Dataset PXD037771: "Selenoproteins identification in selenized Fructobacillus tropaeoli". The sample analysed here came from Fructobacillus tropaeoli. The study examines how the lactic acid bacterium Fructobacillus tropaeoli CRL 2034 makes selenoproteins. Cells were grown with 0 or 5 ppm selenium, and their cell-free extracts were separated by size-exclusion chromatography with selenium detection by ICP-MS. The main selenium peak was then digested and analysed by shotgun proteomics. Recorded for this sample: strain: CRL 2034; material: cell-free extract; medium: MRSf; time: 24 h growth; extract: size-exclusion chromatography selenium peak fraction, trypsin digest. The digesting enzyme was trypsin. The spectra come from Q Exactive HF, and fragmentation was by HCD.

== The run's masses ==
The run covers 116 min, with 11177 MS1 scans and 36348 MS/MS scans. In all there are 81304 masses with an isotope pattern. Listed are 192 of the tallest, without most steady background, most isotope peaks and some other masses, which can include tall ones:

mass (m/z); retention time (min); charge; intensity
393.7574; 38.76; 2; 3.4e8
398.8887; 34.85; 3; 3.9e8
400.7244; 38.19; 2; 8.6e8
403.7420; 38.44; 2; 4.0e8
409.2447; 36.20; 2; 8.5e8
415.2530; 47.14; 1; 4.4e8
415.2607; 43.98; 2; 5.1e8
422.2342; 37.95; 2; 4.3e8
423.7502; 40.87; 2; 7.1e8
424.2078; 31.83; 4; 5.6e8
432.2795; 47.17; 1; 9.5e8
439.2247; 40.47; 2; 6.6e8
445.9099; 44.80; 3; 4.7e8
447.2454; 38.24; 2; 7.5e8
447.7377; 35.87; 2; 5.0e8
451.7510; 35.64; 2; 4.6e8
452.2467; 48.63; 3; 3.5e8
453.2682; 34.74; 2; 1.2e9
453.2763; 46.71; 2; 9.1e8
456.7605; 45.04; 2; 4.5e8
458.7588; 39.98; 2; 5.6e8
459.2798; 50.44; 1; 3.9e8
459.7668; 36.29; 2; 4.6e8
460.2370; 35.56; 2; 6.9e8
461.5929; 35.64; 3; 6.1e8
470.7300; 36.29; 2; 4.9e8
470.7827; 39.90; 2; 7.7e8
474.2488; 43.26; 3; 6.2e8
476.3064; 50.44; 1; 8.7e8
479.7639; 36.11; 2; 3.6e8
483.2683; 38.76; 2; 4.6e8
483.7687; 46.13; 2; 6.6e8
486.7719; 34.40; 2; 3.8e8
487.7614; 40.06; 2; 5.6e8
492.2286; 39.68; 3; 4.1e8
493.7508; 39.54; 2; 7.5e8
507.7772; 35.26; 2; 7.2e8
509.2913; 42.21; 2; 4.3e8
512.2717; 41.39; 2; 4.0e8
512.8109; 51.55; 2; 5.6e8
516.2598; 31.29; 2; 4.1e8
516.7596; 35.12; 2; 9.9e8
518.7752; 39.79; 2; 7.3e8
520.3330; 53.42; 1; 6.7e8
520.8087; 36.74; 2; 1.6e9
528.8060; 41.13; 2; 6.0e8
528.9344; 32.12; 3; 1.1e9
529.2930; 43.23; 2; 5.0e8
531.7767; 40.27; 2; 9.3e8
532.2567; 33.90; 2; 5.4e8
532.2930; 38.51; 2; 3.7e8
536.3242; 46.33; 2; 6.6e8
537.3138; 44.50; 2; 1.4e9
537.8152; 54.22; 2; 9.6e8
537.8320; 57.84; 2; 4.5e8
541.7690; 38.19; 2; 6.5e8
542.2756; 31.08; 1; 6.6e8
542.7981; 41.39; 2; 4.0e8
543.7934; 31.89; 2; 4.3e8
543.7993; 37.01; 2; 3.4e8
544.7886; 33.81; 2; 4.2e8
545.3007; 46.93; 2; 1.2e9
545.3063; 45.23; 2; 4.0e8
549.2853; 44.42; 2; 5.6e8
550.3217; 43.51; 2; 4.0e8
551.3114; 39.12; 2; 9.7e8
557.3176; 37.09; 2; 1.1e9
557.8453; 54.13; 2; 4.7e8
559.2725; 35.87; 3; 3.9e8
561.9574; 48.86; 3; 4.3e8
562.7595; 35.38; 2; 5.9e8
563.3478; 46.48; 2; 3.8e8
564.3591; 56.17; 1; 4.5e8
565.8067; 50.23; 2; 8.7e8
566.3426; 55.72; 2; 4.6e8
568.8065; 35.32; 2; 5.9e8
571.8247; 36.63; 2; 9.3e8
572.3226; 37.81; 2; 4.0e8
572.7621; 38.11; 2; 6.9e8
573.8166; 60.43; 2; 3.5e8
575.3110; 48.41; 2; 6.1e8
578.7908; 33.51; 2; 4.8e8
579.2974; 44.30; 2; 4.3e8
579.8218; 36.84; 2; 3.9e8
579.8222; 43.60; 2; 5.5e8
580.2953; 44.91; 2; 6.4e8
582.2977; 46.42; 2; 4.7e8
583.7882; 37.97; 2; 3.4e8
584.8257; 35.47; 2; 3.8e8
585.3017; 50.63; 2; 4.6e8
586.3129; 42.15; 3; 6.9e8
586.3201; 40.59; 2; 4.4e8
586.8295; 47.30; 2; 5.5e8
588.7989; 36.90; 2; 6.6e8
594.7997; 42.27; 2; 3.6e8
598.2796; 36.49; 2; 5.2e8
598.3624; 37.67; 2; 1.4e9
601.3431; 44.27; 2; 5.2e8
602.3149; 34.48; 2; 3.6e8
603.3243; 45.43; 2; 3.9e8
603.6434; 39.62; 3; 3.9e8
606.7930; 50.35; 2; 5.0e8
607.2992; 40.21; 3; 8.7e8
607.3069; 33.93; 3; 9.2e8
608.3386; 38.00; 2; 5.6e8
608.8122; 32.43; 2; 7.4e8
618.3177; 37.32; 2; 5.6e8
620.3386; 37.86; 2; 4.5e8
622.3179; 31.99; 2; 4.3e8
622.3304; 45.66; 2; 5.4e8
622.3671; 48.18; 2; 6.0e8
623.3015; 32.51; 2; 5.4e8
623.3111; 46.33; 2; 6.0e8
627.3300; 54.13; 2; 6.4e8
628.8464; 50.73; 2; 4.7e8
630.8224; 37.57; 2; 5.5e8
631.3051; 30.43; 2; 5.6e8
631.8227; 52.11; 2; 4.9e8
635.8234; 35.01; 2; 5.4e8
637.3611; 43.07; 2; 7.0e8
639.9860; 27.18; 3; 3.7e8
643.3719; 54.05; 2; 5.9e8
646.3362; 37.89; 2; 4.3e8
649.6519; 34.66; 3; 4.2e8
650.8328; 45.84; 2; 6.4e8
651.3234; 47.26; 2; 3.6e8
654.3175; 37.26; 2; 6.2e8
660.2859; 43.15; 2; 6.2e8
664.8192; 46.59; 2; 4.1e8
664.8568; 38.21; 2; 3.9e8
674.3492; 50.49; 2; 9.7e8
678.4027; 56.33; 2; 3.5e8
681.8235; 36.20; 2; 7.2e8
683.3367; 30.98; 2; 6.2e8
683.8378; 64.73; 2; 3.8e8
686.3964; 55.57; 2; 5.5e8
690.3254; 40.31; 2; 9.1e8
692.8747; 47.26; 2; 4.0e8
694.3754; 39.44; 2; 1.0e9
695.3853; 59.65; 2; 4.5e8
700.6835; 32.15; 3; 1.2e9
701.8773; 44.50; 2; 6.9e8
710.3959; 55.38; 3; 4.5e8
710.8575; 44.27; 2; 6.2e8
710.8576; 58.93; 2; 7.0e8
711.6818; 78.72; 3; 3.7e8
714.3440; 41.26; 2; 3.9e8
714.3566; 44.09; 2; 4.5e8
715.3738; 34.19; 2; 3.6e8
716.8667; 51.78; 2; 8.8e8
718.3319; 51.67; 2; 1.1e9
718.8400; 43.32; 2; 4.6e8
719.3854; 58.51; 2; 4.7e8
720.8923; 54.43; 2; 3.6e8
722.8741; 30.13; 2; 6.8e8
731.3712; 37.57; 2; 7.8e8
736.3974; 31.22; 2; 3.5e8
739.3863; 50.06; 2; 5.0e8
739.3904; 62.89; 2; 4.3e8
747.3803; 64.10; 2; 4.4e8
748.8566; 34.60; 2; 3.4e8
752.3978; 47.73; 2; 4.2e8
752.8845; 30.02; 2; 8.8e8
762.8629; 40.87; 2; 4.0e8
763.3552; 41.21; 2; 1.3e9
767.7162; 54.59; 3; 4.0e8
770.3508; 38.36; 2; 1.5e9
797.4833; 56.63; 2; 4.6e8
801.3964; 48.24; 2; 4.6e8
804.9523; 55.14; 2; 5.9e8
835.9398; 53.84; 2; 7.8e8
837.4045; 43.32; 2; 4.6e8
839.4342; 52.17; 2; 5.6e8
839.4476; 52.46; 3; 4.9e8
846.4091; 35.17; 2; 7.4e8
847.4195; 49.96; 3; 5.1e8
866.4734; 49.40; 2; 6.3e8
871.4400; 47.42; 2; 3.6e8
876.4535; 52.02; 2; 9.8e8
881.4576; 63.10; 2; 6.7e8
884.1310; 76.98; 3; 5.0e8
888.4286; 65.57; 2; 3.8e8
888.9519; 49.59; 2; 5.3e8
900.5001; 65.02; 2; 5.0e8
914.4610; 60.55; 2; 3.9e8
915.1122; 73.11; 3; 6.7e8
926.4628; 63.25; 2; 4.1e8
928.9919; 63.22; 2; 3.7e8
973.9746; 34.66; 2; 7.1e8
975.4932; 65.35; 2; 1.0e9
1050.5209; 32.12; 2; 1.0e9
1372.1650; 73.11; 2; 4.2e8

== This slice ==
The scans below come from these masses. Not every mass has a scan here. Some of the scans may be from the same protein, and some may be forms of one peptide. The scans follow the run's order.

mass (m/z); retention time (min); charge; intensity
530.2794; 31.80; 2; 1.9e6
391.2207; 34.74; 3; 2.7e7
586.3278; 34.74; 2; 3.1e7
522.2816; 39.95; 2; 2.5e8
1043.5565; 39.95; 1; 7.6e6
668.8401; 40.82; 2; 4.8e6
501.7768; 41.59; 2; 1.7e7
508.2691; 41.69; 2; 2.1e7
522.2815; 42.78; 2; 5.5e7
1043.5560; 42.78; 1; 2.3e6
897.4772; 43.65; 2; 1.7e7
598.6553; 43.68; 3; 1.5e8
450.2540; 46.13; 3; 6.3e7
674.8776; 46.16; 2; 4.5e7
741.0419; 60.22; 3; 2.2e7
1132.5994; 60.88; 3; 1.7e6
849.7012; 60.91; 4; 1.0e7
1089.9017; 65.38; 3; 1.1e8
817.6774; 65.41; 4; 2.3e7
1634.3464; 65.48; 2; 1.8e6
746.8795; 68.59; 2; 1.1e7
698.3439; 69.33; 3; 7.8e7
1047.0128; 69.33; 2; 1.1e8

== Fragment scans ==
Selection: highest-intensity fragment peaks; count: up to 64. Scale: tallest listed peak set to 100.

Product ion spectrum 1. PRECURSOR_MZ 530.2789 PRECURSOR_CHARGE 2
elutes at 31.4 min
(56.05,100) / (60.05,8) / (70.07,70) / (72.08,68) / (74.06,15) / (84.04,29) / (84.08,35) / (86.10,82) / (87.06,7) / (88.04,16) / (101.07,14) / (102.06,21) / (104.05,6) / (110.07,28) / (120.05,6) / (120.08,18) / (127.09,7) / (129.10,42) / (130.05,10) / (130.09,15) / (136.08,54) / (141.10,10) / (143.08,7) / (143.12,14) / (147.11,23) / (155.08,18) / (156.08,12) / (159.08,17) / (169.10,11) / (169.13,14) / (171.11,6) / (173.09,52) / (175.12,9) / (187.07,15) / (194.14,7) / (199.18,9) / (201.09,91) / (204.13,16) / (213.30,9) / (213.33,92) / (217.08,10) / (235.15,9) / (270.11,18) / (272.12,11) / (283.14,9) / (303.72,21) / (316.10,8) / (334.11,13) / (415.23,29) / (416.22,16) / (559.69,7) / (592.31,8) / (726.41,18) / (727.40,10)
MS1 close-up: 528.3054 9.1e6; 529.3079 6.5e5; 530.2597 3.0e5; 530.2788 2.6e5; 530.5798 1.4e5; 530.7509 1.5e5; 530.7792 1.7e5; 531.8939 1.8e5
Identified fragments:
ion	m/z
imm. P	70.07
imm. V	72.08
imm. E-H2O	84.04
imm. K-NH3	84.08
imm. L/I	86.10
imm. N	87.06
imm. E	102.06
imm. M	104.05
y1-H2O	129.10
y1-NH3	130.09
y1	147.11
a2	173.09
b2	201.09
b3	272.12
y5	592.31
Peptide: AEAPVM[Oxidation]NALK
Estimated probability: 90%
Close rivals: n/a

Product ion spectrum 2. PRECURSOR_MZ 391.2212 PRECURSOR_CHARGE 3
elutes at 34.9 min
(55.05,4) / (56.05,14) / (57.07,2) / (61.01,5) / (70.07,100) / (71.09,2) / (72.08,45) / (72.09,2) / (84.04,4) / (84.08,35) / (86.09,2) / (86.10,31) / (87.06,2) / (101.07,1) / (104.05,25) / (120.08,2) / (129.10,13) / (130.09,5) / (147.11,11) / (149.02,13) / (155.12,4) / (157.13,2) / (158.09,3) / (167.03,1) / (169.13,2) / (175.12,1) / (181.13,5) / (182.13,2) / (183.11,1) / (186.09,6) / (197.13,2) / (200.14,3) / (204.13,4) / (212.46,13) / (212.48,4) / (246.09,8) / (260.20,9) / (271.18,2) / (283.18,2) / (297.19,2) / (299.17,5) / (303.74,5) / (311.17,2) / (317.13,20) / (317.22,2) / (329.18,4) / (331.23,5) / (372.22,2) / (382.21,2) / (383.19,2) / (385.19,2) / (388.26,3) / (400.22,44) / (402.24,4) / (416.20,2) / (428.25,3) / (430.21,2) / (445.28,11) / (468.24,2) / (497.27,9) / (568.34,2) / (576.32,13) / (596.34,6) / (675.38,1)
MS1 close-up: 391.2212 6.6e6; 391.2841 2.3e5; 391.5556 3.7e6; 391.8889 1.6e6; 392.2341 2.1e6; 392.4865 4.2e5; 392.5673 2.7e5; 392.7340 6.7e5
Identified fragments:
ion	m/z
imm. P	70.07
imm. V	72.08
imm. E-H2O	84.04
imm. K-NH3	84.08
imm. L/I	86.10
imm. N	87.06
imm. M	104.05
y1-H2O	129.10
y1-NH3	130.09
y1	147.11
NA-CO internal	158.09
PV-CO internal	169.13
b2-H2O	182.13
b2-NH3	183.11
NA internal	186.09
PV internal	197.13
b2	200.14
MN internal	246.09
y2	260.20
NAL internal	299.17
b3-H2O	311.17
MNA internal	317.13
b3	329.18
y3	331.23
a4	372.22
b4-H2O	382.21
b4-NH3	383.19
b4	400.22
VMNA internal	416.20
y4-NH3	428.25
MNAL internal	430.21
y4	445.28
b5	497.27
a6	568.34
y5	576.32
b6	596.34
y6	675.38
Peptide: KAEAPVMNALK
Estimated probability: 99%
Close rivals: n/a

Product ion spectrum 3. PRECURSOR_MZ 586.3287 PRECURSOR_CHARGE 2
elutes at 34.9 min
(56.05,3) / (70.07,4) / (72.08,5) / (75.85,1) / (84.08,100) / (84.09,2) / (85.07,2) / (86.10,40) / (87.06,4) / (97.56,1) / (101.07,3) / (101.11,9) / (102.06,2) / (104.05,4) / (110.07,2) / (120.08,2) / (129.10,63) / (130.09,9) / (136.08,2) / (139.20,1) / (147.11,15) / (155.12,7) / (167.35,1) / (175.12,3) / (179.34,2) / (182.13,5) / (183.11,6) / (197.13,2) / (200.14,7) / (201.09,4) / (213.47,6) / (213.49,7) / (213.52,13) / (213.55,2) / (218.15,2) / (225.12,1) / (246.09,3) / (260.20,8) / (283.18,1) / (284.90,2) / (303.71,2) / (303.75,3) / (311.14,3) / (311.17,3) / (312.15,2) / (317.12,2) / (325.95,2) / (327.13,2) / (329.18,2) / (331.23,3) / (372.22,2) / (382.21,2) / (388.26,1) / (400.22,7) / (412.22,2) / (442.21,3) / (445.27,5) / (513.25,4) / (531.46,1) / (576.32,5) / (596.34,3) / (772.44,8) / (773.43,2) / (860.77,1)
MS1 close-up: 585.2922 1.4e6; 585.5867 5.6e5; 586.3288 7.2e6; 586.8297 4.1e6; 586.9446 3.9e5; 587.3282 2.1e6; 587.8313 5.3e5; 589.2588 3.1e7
Same neutral mass as scan 2, in a different charge state and at about the same time. The peaks in common include scan 2's b3, b4, b6, y1, y2, y3, y4 and y5.
Identified fragments:
ion	m/z
imm. P	70.07
imm. V	72.08
imm. K-NH3	84.08
imm. L/I	86.10
imm. N	87.06
a1	101.11
imm. E	102.06
imm. M	104.05
y1-H2O	129.10
y1-NH3	130.09
y1	147.11
b2-H2O	182.13
b2-NH3	183.11
b2	200.14
y2	260.20
b3-H2O	311.17
b3-NH3	312.15
MNA internal	317.12
b3	329.18
y3	331.23
a4	372.22
b4-H2O	382.21
b4	400.22
PVMN internal	442.21
y4	445.27
PVMNA internal	513.25
y5	576.32
b6	596.34
y7	772.44
Peptide: KAEAPVMNALK
Estimated probability: 99%
Close rivals: n/a

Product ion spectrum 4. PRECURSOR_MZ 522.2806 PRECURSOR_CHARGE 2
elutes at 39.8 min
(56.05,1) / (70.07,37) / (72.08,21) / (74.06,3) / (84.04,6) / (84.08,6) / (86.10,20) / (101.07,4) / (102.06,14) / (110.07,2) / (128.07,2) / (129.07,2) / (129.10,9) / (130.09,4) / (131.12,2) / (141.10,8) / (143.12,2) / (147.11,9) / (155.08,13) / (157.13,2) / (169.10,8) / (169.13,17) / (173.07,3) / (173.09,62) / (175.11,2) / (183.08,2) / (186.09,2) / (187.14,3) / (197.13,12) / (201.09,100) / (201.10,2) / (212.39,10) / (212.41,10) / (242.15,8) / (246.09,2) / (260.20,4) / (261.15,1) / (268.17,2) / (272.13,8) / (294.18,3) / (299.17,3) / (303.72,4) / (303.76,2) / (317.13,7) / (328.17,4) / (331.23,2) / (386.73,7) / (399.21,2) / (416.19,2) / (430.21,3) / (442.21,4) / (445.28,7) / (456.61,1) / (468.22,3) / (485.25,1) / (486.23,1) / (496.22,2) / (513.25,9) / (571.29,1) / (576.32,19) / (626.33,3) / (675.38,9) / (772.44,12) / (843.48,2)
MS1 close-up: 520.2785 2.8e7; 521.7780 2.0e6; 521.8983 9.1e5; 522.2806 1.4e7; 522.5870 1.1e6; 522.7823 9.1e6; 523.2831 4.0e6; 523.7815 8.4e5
Against scan 1, this peptide measures about 16.00 Da lighter. The peaks in common include that scan's b2, b3 and y1. Moved by the same mass: scan 1's y5 to 576.32.
Identified fragments:
ion	m/z
imm. P	70.07
imm. V	72.08
imm. E-H2O	84.04
imm. K-NH3	84.08
imm. L/I	86.10
imm. E	102.06
y1-H2O	129.10
y1-NH3	130.09
AP-CO internal	141.10
y1	147.11
AP internal	169.10
PV-CO internal	169.13
a2	173.09
b2-H2O	183.08
NA internal	186.09
PV internal	197.13
b2	201.09
MN internal	246.09
y2	260.20
APV internal	268.17
b3	272.13
NAL internal	299.17
MNA internal	317.13
PVM internal	328.17
y3	331.23
y7++	386.73
APVM internal	399.21
VMNA internal	416.19
MNAL internal	430.21
PVMN internal	442.21
y4	445.28
PVMNA internal	513.25
y5	576.32
PVMNAL internal	626.33
y6	675.38
y7	772.44
y8	843.48
Peptide: AEAPVMNALK
Estimated probability: 99%
Close rivals: n/a

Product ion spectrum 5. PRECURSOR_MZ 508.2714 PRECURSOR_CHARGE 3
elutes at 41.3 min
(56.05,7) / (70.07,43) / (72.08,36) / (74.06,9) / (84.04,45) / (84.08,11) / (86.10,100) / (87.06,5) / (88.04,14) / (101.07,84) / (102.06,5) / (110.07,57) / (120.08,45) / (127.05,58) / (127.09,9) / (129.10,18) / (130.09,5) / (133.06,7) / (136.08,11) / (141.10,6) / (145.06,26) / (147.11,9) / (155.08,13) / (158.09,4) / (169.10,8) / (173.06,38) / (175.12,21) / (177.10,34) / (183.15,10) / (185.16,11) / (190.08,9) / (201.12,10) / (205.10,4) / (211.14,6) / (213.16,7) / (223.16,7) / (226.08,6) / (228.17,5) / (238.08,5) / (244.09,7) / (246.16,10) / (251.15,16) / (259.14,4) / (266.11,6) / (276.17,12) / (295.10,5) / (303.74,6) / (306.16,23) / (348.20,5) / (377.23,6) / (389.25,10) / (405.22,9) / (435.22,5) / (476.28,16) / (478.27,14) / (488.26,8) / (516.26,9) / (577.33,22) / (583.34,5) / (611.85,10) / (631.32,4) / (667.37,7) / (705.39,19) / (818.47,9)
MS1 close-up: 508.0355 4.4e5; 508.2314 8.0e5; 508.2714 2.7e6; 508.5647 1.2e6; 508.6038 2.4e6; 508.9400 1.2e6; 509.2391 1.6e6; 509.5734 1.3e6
Identified fragments:
ion	m/z
imm. P	70.07
imm. T	74.06
imm. Q-NH3	84.04
imm. L/I	86.10
imm. D	88.04
imm. Q	101.07
imm. H	110.07
a2	145.06
y1-NH3	158.09
b2	173.06
y1	175.12
y2-NH3	259.14
y2	276.17
PLH internal	348.20
y3	389.25
GPLH internal	405.22
y4	476.28
y8++	478.27
y5	577.33
y10++	583.34
y11++	611.85
y12-NH3++	667.37
y6	705.39
y7	818.47
Peptide: GDQGPLHLQTSLTR
Estimated probability: 99%
Close rivals: n/a

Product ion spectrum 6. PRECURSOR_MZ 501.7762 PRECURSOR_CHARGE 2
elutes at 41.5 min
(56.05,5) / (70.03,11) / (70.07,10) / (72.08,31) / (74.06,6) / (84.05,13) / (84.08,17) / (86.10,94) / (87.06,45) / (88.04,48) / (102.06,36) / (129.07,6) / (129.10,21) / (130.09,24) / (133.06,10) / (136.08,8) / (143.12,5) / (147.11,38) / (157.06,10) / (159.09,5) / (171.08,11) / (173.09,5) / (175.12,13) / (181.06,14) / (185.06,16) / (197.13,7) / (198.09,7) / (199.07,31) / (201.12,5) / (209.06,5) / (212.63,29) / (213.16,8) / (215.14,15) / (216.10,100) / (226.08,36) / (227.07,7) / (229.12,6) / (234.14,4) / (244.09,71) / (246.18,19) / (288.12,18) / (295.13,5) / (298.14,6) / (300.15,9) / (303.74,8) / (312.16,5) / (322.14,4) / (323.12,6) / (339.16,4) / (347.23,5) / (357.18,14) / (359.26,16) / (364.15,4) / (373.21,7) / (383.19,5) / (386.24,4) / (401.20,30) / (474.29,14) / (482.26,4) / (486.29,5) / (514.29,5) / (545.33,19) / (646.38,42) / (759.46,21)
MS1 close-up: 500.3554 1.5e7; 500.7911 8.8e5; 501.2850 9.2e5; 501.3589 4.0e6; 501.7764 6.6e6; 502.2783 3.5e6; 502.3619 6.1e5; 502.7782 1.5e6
Identified fragments:
ion	m/z
imm. V	72.08
imm. T	74.06
imm. E-H2O	84.05
imm. K-NH3	84.08
imm. L/I	86.10
a1	87.06
imm. D	88.04
imm. E	102.06
y1-H2O	129.10
y1-NH3	130.09
y1	147.11
TA internal	173.09
LT-H2O internal	197.13
DL-CO internal	201.12
LV internal	213.16
LT internal	215.14
a2	216.10
b2-H2O	226.08
b2-NH3	227.07
DL internal	229.12
b2	244.09
y2	246.18
TAD internal	288.12
ADL internal	300.15
b3-H2O	339.16
b3	357.18
y3	359.26
LTAD internal	401.20
y4	474.29
y5	545.33
y6	646.38
y7	759.46
Peptide: NELTADLVK
Estimated probability: 99%
Close rivals: n/a

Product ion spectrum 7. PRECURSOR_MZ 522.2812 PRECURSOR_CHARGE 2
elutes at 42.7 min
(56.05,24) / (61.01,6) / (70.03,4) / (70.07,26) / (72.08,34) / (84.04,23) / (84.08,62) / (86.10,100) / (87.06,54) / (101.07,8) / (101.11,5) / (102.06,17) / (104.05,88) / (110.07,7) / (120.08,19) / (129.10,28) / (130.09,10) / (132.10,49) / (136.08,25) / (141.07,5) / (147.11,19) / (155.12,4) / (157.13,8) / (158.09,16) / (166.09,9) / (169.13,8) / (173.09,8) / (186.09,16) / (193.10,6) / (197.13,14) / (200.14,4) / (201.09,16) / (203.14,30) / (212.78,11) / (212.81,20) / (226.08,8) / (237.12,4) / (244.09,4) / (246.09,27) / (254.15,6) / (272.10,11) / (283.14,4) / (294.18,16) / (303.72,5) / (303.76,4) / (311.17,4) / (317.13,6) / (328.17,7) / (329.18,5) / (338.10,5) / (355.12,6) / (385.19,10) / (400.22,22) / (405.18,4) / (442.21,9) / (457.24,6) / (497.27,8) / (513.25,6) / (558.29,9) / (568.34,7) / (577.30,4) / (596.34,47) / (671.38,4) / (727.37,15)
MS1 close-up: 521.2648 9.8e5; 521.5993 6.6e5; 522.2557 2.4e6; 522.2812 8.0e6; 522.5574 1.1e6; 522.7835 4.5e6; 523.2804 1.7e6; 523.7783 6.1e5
Against scan 2, the neutral mass is about 128.09 Da lighter. The peaks in common include scan 2's b2, b3, b4, b5 and b6. Moved by the same mass: that scan's y2 to 132.10 (y1 here), y3 to 203.14 (y2 here).
Identified fragments:
ion	m/z
imm. P	70.07
imm. V	72.08
imm. E-H2O	84.04
imm. K-NH3	84.08
imm. L/I	86.10
imm. N	87.06
a1	101.11
imm. E	102.06
imm. M	104.05
y1	132.10
NA-CO internal	158.09
PV-CO internal	169.13
AE-CO internal	173.09
NA internal	186.09
PV internal	197.13
b2	200.14
AE internal	201.09
y2	203.14
MN internal	246.09
b3-H2O	311.17
MNA internal	317.13
PVM internal	328.17
b3	329.18
b4	400.22
PVMN internal	442.21
b5	497.27
PVMNA internal	513.25
a6	568.34
b6	596.34
b7	727.37
Peptide: KAEAPVMNAL
Estimated probability: 99%
Close rivals: n/a

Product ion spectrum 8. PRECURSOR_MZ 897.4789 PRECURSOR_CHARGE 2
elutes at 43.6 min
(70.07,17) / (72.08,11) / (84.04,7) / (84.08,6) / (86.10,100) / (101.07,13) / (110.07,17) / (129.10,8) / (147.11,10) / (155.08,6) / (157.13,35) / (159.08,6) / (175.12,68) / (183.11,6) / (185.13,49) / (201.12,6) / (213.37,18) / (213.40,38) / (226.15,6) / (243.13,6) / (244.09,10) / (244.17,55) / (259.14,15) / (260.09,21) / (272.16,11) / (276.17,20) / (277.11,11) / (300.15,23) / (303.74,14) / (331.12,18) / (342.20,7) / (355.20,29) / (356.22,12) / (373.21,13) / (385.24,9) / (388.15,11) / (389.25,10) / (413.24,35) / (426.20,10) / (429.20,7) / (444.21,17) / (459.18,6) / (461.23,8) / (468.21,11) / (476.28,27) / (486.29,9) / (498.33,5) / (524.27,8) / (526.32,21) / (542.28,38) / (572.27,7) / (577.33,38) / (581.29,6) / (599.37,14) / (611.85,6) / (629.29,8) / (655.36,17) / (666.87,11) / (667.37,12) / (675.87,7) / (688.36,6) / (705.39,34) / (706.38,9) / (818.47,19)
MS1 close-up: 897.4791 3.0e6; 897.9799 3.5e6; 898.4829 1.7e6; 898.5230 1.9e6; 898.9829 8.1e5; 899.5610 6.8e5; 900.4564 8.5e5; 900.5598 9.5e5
Against scan 5, this peptide measures about 271.15 Da heavier. Shared peaks include that scan's y1, y2, y3, y4, y5, y6, y7 and y11++. Moved by the same mass: that scan's b2 to 444.21 (b5 here).
Identified fragments:
ion	m/z
imm. P	70.07
imm. Q-NH3	84.04
imm. L/I	86.10
imm. Q	101.07
imm. H	110.07
GP internal	155.08
a2	157.13
AS internal	159.08
y1	175.12
SL-H2O internal	183.11
b2	185.13
SL internal	201.12
DQ internal	244.09
a3	244.17
y2-NH3	259.14
SGD internal	260.09
b3	272.16
y2	276.17
ASGD internal	331.12
SGDQ internal	388.15
y3	389.25
b5-H2O	426.20
b5	444.21
y4	476.28
b6	572.27
y5	577.33
y11++	611.85
b7	629.29
y12-H2O++	666.87
y12-NH3++	667.37
y12++	675.87
y6-NH3	688.36
y6	705.39
y7	818.47
Peptide: IASGDQGPLHLQTSLTR
Estimated probability: 99%
Close rivals: n/a

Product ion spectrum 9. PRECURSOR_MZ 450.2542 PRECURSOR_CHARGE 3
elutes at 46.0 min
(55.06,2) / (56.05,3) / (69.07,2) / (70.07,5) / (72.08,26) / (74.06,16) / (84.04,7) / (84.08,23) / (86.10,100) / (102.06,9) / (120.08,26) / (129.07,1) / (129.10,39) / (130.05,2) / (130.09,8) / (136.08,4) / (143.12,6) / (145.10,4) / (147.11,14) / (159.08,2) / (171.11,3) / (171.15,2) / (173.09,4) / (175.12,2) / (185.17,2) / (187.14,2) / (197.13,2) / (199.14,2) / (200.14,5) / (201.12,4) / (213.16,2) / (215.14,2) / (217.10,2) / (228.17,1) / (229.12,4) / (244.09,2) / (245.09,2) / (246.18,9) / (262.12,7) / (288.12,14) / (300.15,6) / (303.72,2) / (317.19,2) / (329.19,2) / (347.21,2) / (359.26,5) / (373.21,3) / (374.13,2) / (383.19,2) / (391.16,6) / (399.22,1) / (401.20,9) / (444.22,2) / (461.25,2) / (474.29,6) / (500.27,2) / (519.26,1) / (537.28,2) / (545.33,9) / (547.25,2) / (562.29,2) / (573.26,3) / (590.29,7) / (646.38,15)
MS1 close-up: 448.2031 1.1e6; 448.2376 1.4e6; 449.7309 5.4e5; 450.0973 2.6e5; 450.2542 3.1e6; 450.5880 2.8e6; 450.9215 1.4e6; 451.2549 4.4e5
Relative to scan 6, this peptide measures about 346.20 Da heavier. The peaks in common include scan 6's y1, y2, y3, y4, y5 and y6. Moved by the same mass: that scan's b2 to 590.29 (b5 here).
Identified fragments:
ion	m/z
imm. V	72.08
y1++	74.06
imm. E-H2O	84.04
imm. K-NH3	84.08
imm. L/I	86.10
imm. E	102.06
imm. F	120.08
y1-H2O	129.10
y1-NH3	130.09
TA-CO internal	145.10
y1	147.11
TA internal	173.09
LV-CO internal	185.17
LT-CO internal	187.14
LT-H2O internal	197.13
b2	200.14
DL-CO internal	201.12
LV internal	213.16
LT internal	215.14
y2-H2O	228.17
DL internal	229.12
NE internal	244.09
y2	246.18
FN internal	262.12
TAD internal	288.12
ADL internal	300.15
b3	347.21
y3	359.26
FNE internal	391.16
ADLV internal	399.22
LTAD internal	401.20
b4-NH3	444.22
b4	461.25
y4	474.29
KFNE internal	519.26
y5	545.33
b5-NH3	573.26
b5	590.29
y6	646.38
Peptide: AKFNELTADLVK
Estimated probability: 99%
Close rivals: n/a

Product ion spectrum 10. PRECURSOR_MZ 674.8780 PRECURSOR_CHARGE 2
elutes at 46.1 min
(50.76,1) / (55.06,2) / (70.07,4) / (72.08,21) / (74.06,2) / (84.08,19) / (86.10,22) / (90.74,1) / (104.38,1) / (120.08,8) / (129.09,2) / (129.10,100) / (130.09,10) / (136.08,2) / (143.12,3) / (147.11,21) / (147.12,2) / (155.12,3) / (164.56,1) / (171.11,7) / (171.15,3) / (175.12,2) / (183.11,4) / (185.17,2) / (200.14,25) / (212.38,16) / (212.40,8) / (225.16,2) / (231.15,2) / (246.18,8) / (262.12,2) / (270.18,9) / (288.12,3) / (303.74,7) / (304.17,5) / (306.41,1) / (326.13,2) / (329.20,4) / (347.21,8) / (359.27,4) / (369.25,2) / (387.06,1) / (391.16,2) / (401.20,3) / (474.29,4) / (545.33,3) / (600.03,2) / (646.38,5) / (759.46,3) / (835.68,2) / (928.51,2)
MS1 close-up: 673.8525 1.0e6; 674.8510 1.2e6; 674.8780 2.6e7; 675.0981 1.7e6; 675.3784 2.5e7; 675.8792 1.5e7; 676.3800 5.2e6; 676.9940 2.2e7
Same neutral mass as scan 9, in a different charge state and at about the same time. The peaks in common include that scan's b2, b3, y1, y2, y3, y4, y5 and y6.
Identified fragments:
ion	m/z
imm. V	72.08
imm. T	74.06
imm. K-NH3	84.08
imm. L/I	86.10
imm. F	120.08
y1-H2O	129.10
y1-NH3	130.09
y1	147.11
b2-NH3	183.11
b2	200.14
y2	246.18
TAD internal	288.12
b3-H2O	329.20
b3	347.21
y3	359.27
FNE internal	391.16
y4	474.29
y5	545.33
y6	646.38
y7	759.46
Peptide: AKFNELTADLVK
Estimated probability: 99%
Close rivals: n/a

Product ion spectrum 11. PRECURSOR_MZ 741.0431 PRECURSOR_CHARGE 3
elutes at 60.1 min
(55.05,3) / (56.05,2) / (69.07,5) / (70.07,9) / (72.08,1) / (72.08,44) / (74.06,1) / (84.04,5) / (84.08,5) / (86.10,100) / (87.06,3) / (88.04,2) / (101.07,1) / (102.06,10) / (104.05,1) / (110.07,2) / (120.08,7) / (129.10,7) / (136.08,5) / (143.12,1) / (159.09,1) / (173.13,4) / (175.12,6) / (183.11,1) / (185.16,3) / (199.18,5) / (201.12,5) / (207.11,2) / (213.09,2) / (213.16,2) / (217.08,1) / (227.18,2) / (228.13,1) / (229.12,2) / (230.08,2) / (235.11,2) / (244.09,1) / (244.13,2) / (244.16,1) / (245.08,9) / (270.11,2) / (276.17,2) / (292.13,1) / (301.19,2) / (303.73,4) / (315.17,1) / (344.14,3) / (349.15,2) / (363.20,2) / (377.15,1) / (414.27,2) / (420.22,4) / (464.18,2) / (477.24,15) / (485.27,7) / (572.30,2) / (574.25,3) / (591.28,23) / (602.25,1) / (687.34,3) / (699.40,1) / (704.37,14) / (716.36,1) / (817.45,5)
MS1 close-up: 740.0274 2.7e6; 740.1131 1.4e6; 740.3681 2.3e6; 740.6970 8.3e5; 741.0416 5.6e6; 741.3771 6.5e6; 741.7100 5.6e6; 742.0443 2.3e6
Identified fragments:
ion	m/z
imm. V	72.08
imm. T	74.06
imm. E-H2O	84.04
imm. K-NH3	84.08
imm. L/I	86.10
imm. N	87.06
imm. D	88.04
imm. E	102.06
imm. F	120.08
LS-CO internal	173.13
y1	175.12
LS-H2O internal	183.11
VI-CO internal	185.16
IL-CO internal	199.18
LS internal	201.12
SF-CO internal	207.11
VI internal	213.16
DE-CO internal	217.08
IL internal	227.18
LN internal	228.13
DI internal	229.12
ND internal	230.08
SF internal	235.11
DAG internal	244.09
b2	244.13
DE internal	245.08
y2	276.17
b3	315.17
DID internal	344.14
SFN internal	349.15
y3	363.20
FND internal	377.15
y4	420.22
SFND internal	464.18
y5	477.24
b5	485.27
b6	572.30
y6-NH3	574.25
y6	591.28
y7-NH3	687.34
y7	704.37
y8	817.45
Peptide: KDAGLSFNDIDEVILNGGSTR
Estimated probability: 99%
Close rivals: n/a

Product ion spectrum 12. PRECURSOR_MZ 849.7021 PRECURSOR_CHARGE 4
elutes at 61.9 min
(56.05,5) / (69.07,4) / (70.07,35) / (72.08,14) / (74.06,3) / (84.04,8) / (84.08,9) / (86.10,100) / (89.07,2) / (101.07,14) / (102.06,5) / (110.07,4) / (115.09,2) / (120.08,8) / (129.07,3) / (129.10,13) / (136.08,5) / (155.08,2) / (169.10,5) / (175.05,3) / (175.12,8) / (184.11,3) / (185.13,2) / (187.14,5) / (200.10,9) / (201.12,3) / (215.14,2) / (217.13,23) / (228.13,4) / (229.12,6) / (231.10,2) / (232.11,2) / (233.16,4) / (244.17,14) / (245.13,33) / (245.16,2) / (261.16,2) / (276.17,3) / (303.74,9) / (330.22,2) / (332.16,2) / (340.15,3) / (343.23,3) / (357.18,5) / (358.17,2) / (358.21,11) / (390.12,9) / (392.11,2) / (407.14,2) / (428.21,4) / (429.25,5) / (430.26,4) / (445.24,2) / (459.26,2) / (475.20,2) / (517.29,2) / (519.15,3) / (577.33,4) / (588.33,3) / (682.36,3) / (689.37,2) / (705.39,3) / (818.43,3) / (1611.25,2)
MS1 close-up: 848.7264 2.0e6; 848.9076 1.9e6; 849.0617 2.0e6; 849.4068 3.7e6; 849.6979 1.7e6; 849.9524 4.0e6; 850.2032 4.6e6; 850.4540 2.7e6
Compared with scan 8, this peptide measures about 1601.84 Da heavier. The peaks in common include that scan's y1, y2, y5 and y6.
Identified fragments:
ion	m/z
imm. P	70.07
imm. T	74.06
imm. E-H2O	84.04
imm. K-NH3	84.08
imm. L/I	86.10
imm. Q	101.07
imm. E	102.06
imm. H	110.07
imm. F	120.08
y1	175.12
y2	276.17
b3	343.23
QID internal	357.18
LPF internal	358.21
AQID internal	428.21
PFIA internal	429.25
b4	430.26
b9++	445.24
y4-NH3	459.26
b5	517.29
y5	577.33
b6	588.33
y6	705.39
b8	818.43
Peptide: KTLSSATEAQIDLPFIASGDQGPLHLQTSLTR
Estimated probability: 90%
Close rivals: n/a

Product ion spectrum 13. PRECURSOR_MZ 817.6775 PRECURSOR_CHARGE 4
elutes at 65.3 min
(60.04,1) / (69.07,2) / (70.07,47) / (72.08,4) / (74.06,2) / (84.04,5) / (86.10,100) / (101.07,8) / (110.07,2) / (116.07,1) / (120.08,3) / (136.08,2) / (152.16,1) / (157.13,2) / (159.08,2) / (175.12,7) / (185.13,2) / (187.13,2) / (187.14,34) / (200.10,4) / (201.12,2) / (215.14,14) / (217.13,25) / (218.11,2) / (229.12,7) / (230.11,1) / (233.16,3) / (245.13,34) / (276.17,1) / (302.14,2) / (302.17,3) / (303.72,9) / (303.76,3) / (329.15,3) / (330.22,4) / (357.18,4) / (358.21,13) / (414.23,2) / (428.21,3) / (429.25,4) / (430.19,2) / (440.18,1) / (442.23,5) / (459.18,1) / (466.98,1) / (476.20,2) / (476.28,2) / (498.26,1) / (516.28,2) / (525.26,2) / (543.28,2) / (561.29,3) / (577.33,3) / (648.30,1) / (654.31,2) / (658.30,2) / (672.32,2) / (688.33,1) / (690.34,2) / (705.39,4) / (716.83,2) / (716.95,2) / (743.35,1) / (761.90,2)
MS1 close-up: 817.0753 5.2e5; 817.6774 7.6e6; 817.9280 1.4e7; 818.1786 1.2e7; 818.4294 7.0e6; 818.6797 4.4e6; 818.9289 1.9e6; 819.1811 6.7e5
Relative to scan 12, the neutral mass is about 128.10 Da lighter. Shared peaks include that scan's y1, y2, y5 and y6. Shifted by that mass: that scan's b3 to 215.14 (b2 here), b4 to 302.17 (b3 here), b8 to 690.34 (b7 here).
Identified fragments:
ion	m/z
imm. S	60.04
imm. P	70.07
a1	74.06
imm. E-H2O	84.04
imm. L/I	86.10
imm. Q	101.07
imm. H	110.07
imm. F	120.08
IA-CO internal	157.13
SA internal	159.08
y1	175.12
IA internal	185.13
a2	187.14
AQ internal	200.10
LS internal	201.12
b2	215.14
PF-CO internal	217.13
ID internal	229.12
QT internal	230.11
PF internal	245.13
y2	276.17
ATE internal	302.14
b3	302.17
EAQ internal	329.15
QID internal	357.18
LPF internal	358.21
AQID internal	428.21
PFIA internal	429.25
TEAQ internal	430.19
b5-H2O	442.23
y4	476.28
b6-H2O	543.28
b6	561.29
y5	577.33
b7-H2O	672.32
b7	690.34
y6	705.39
b8-H2O	743.35
y14++	761.90
Peptide: TLSSATEAQIDLPFIASGDQGPLHLQTSLTR
Estimated probability: 90%
Close rivals: n/a

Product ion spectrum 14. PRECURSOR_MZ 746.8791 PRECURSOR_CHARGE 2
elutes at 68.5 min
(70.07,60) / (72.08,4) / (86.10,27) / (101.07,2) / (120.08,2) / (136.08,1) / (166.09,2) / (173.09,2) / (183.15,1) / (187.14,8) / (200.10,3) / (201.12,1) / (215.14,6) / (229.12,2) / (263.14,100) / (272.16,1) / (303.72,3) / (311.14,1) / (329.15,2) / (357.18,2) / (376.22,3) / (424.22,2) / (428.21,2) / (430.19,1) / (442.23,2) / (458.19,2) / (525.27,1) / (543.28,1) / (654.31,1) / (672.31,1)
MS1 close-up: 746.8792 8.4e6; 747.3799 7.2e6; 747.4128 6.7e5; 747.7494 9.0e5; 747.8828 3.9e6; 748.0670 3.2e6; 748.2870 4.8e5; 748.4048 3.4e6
Identified fragments:
ion	m/z
imm. P	70.07
imm. L/I	86.10
imm. Q	101.07
imm. F	120.08
y1	166.09
AT internal	173.09
a2	187.14
AQ internal	200.10
LS internal	201.12
b2	215.14
ID internal	229.12
y2	263.14
EAQ-H2O internal	311.14
EAQ internal	329.15
QID internal	357.18
y3	376.22
AQID internal	428.21
TEAQ internal	430.19
b5-H2O	442.23
b6-H2O	543.28
b7-H2O	672.31
Peptide: TLSSATEAQIDLPF
Estimated probability: 60%
Close rivals: n/a

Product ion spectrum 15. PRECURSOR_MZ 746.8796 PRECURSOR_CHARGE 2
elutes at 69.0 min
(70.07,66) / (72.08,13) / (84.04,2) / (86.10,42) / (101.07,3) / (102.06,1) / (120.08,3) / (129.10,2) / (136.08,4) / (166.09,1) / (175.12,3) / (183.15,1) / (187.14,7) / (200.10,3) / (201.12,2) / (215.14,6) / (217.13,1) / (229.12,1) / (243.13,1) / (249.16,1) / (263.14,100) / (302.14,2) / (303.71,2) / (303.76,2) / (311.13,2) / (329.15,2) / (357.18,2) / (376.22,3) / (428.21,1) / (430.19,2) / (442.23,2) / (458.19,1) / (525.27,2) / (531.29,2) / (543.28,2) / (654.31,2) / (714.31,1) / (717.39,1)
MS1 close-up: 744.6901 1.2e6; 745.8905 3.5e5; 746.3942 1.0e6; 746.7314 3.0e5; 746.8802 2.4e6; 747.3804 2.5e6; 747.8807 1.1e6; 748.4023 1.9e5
Identified fragments:
ion	m/z
imm. P	70.07
imm. E-H2O	84.04
imm. L/I	86.10
imm. Q	101.07
imm. E	102.06
imm. F	120.08
y1	166.09
a2	187.14
AQ internal	200.10
LS internal	201.12
b2	215.14
ID internal	229.12
y2	263.14
ATE internal	302.14
EAQ-H2O internal	311.13
EAQ internal	329.15
QID internal	357.18
y3	376.22
AQID internal	428.21
TEAQ internal	430.19
b5-H2O	442.23
b6-H2O	543.28
Peptide: TLSSATEAQIDLPF
Estimated probability: 50%
Close rivals: n/a

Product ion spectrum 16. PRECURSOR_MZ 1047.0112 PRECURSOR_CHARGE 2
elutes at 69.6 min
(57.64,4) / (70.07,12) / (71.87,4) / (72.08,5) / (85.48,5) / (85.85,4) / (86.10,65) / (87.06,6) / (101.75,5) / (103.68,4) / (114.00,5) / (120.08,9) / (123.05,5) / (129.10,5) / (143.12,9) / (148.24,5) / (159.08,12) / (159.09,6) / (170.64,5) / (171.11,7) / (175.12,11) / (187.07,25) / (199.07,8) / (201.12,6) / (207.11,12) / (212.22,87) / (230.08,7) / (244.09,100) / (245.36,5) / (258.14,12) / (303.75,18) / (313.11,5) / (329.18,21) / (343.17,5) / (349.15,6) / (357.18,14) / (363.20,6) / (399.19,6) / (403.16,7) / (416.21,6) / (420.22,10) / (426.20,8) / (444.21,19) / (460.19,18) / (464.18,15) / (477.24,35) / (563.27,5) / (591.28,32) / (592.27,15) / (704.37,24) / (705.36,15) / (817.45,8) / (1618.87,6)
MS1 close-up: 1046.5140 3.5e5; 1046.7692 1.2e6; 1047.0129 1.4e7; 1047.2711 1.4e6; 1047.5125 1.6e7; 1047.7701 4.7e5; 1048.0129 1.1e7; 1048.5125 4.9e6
Compared with scan 11, this peptide measures about 128.10 Da lighter. The peaks in common include that scan's y1, y3, y4, y5, y7 and y8. Shifted by that mass: that scan's b3 to 187.07 (b2 here), b5 to 357.18 (b4 here), b6 to 444.21 (b5 here).
Identified fragments:
ion	m/z
imm. V	72.08
imm. L/I	86.10
imm. N	87.06
imm. F	120.08
GL-CO internal	143.12
a2	159.08
GL internal	171.11
y1	175.12
b2	187.07
LS internal	201.12
ND internal	230.08
b3	244.09
GLS internal	258.14
a4	329.18
SFN internal	349.15
b4	357.18
y3	363.20
a5	416.21
y4	420.22
b5-H2O	426.20
b5	444.21
SFND internal	464.18
y5	477.24
b6	591.28
y7	704.37
y8	817.45
Peptide: DAGLSFNDIDEVILNGGSTR
Estimated probability: 99%
Close rivals: n/a

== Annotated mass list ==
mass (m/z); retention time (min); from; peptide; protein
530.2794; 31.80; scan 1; AEAPVM[Oxidation]NALK; dnaK
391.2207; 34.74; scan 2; KAEAPVMNALK; dnaK
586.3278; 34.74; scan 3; KAEAPVMNALK; dnaK
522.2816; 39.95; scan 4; AEAPVMNALK; dnaK
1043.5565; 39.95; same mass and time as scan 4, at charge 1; AEAPVMNALK; dnaK
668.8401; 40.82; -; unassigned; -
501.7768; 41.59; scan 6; NELTADLVK; dnaK
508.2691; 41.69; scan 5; GDQGPLHLQTSLTR; dnaK
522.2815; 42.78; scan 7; KAEAPVMNAL; dnaK
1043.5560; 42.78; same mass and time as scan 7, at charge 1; KAEAPVMNAL; dnaK
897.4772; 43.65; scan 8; IASGDQGPLHLQTSLTR; dnaK
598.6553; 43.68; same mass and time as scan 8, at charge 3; IASGDQGPLHLQTSLTR; dnaK
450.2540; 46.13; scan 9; AKFNELTADLVK; dnaK
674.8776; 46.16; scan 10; AKFNELTADLVK; dnaK
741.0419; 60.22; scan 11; KDAGLSFNDIDEVILNGGSTR; dnaK
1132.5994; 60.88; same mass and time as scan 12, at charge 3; KTLSSATEAQIDLPFIASGDQGPLHLQTSLTR; dnaK
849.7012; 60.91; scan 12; KTLSSATEAQIDLPFIASGDQGPLHLQTSLTR; dnaK
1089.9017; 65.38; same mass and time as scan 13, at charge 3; TLSSATEAQIDLPFIASGDQGPLHLQTSLTR; dnaK
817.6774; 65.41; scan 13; TLSSATEAQIDLPFIASGDQGPLHLQTSLTR; dnaK
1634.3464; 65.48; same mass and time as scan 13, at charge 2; TLSSATEAQIDLPFIASGDQGPLHLQTSLTR; dnaK
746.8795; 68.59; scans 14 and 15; TLSSATEAQIDLPF (uncertain); dnaK, if the peptide is right
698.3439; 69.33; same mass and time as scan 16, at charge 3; DAGLSFNDIDEVILNGGSTR; dnaK
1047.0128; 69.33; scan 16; DAGLSFNDIDEVILNGGSTR; dnaK

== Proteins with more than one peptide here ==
- Scans 1, 2, 3, 4, 5, 6, 7, 8, 9, 10, 11, 12, 13 and 16: 11 peptides of Chaperone protein DnaK (dnaK, A0ABN9YJH5). These scans cover residues 242-316 of its 615 residues. Scans 14 and 15 may belong here too.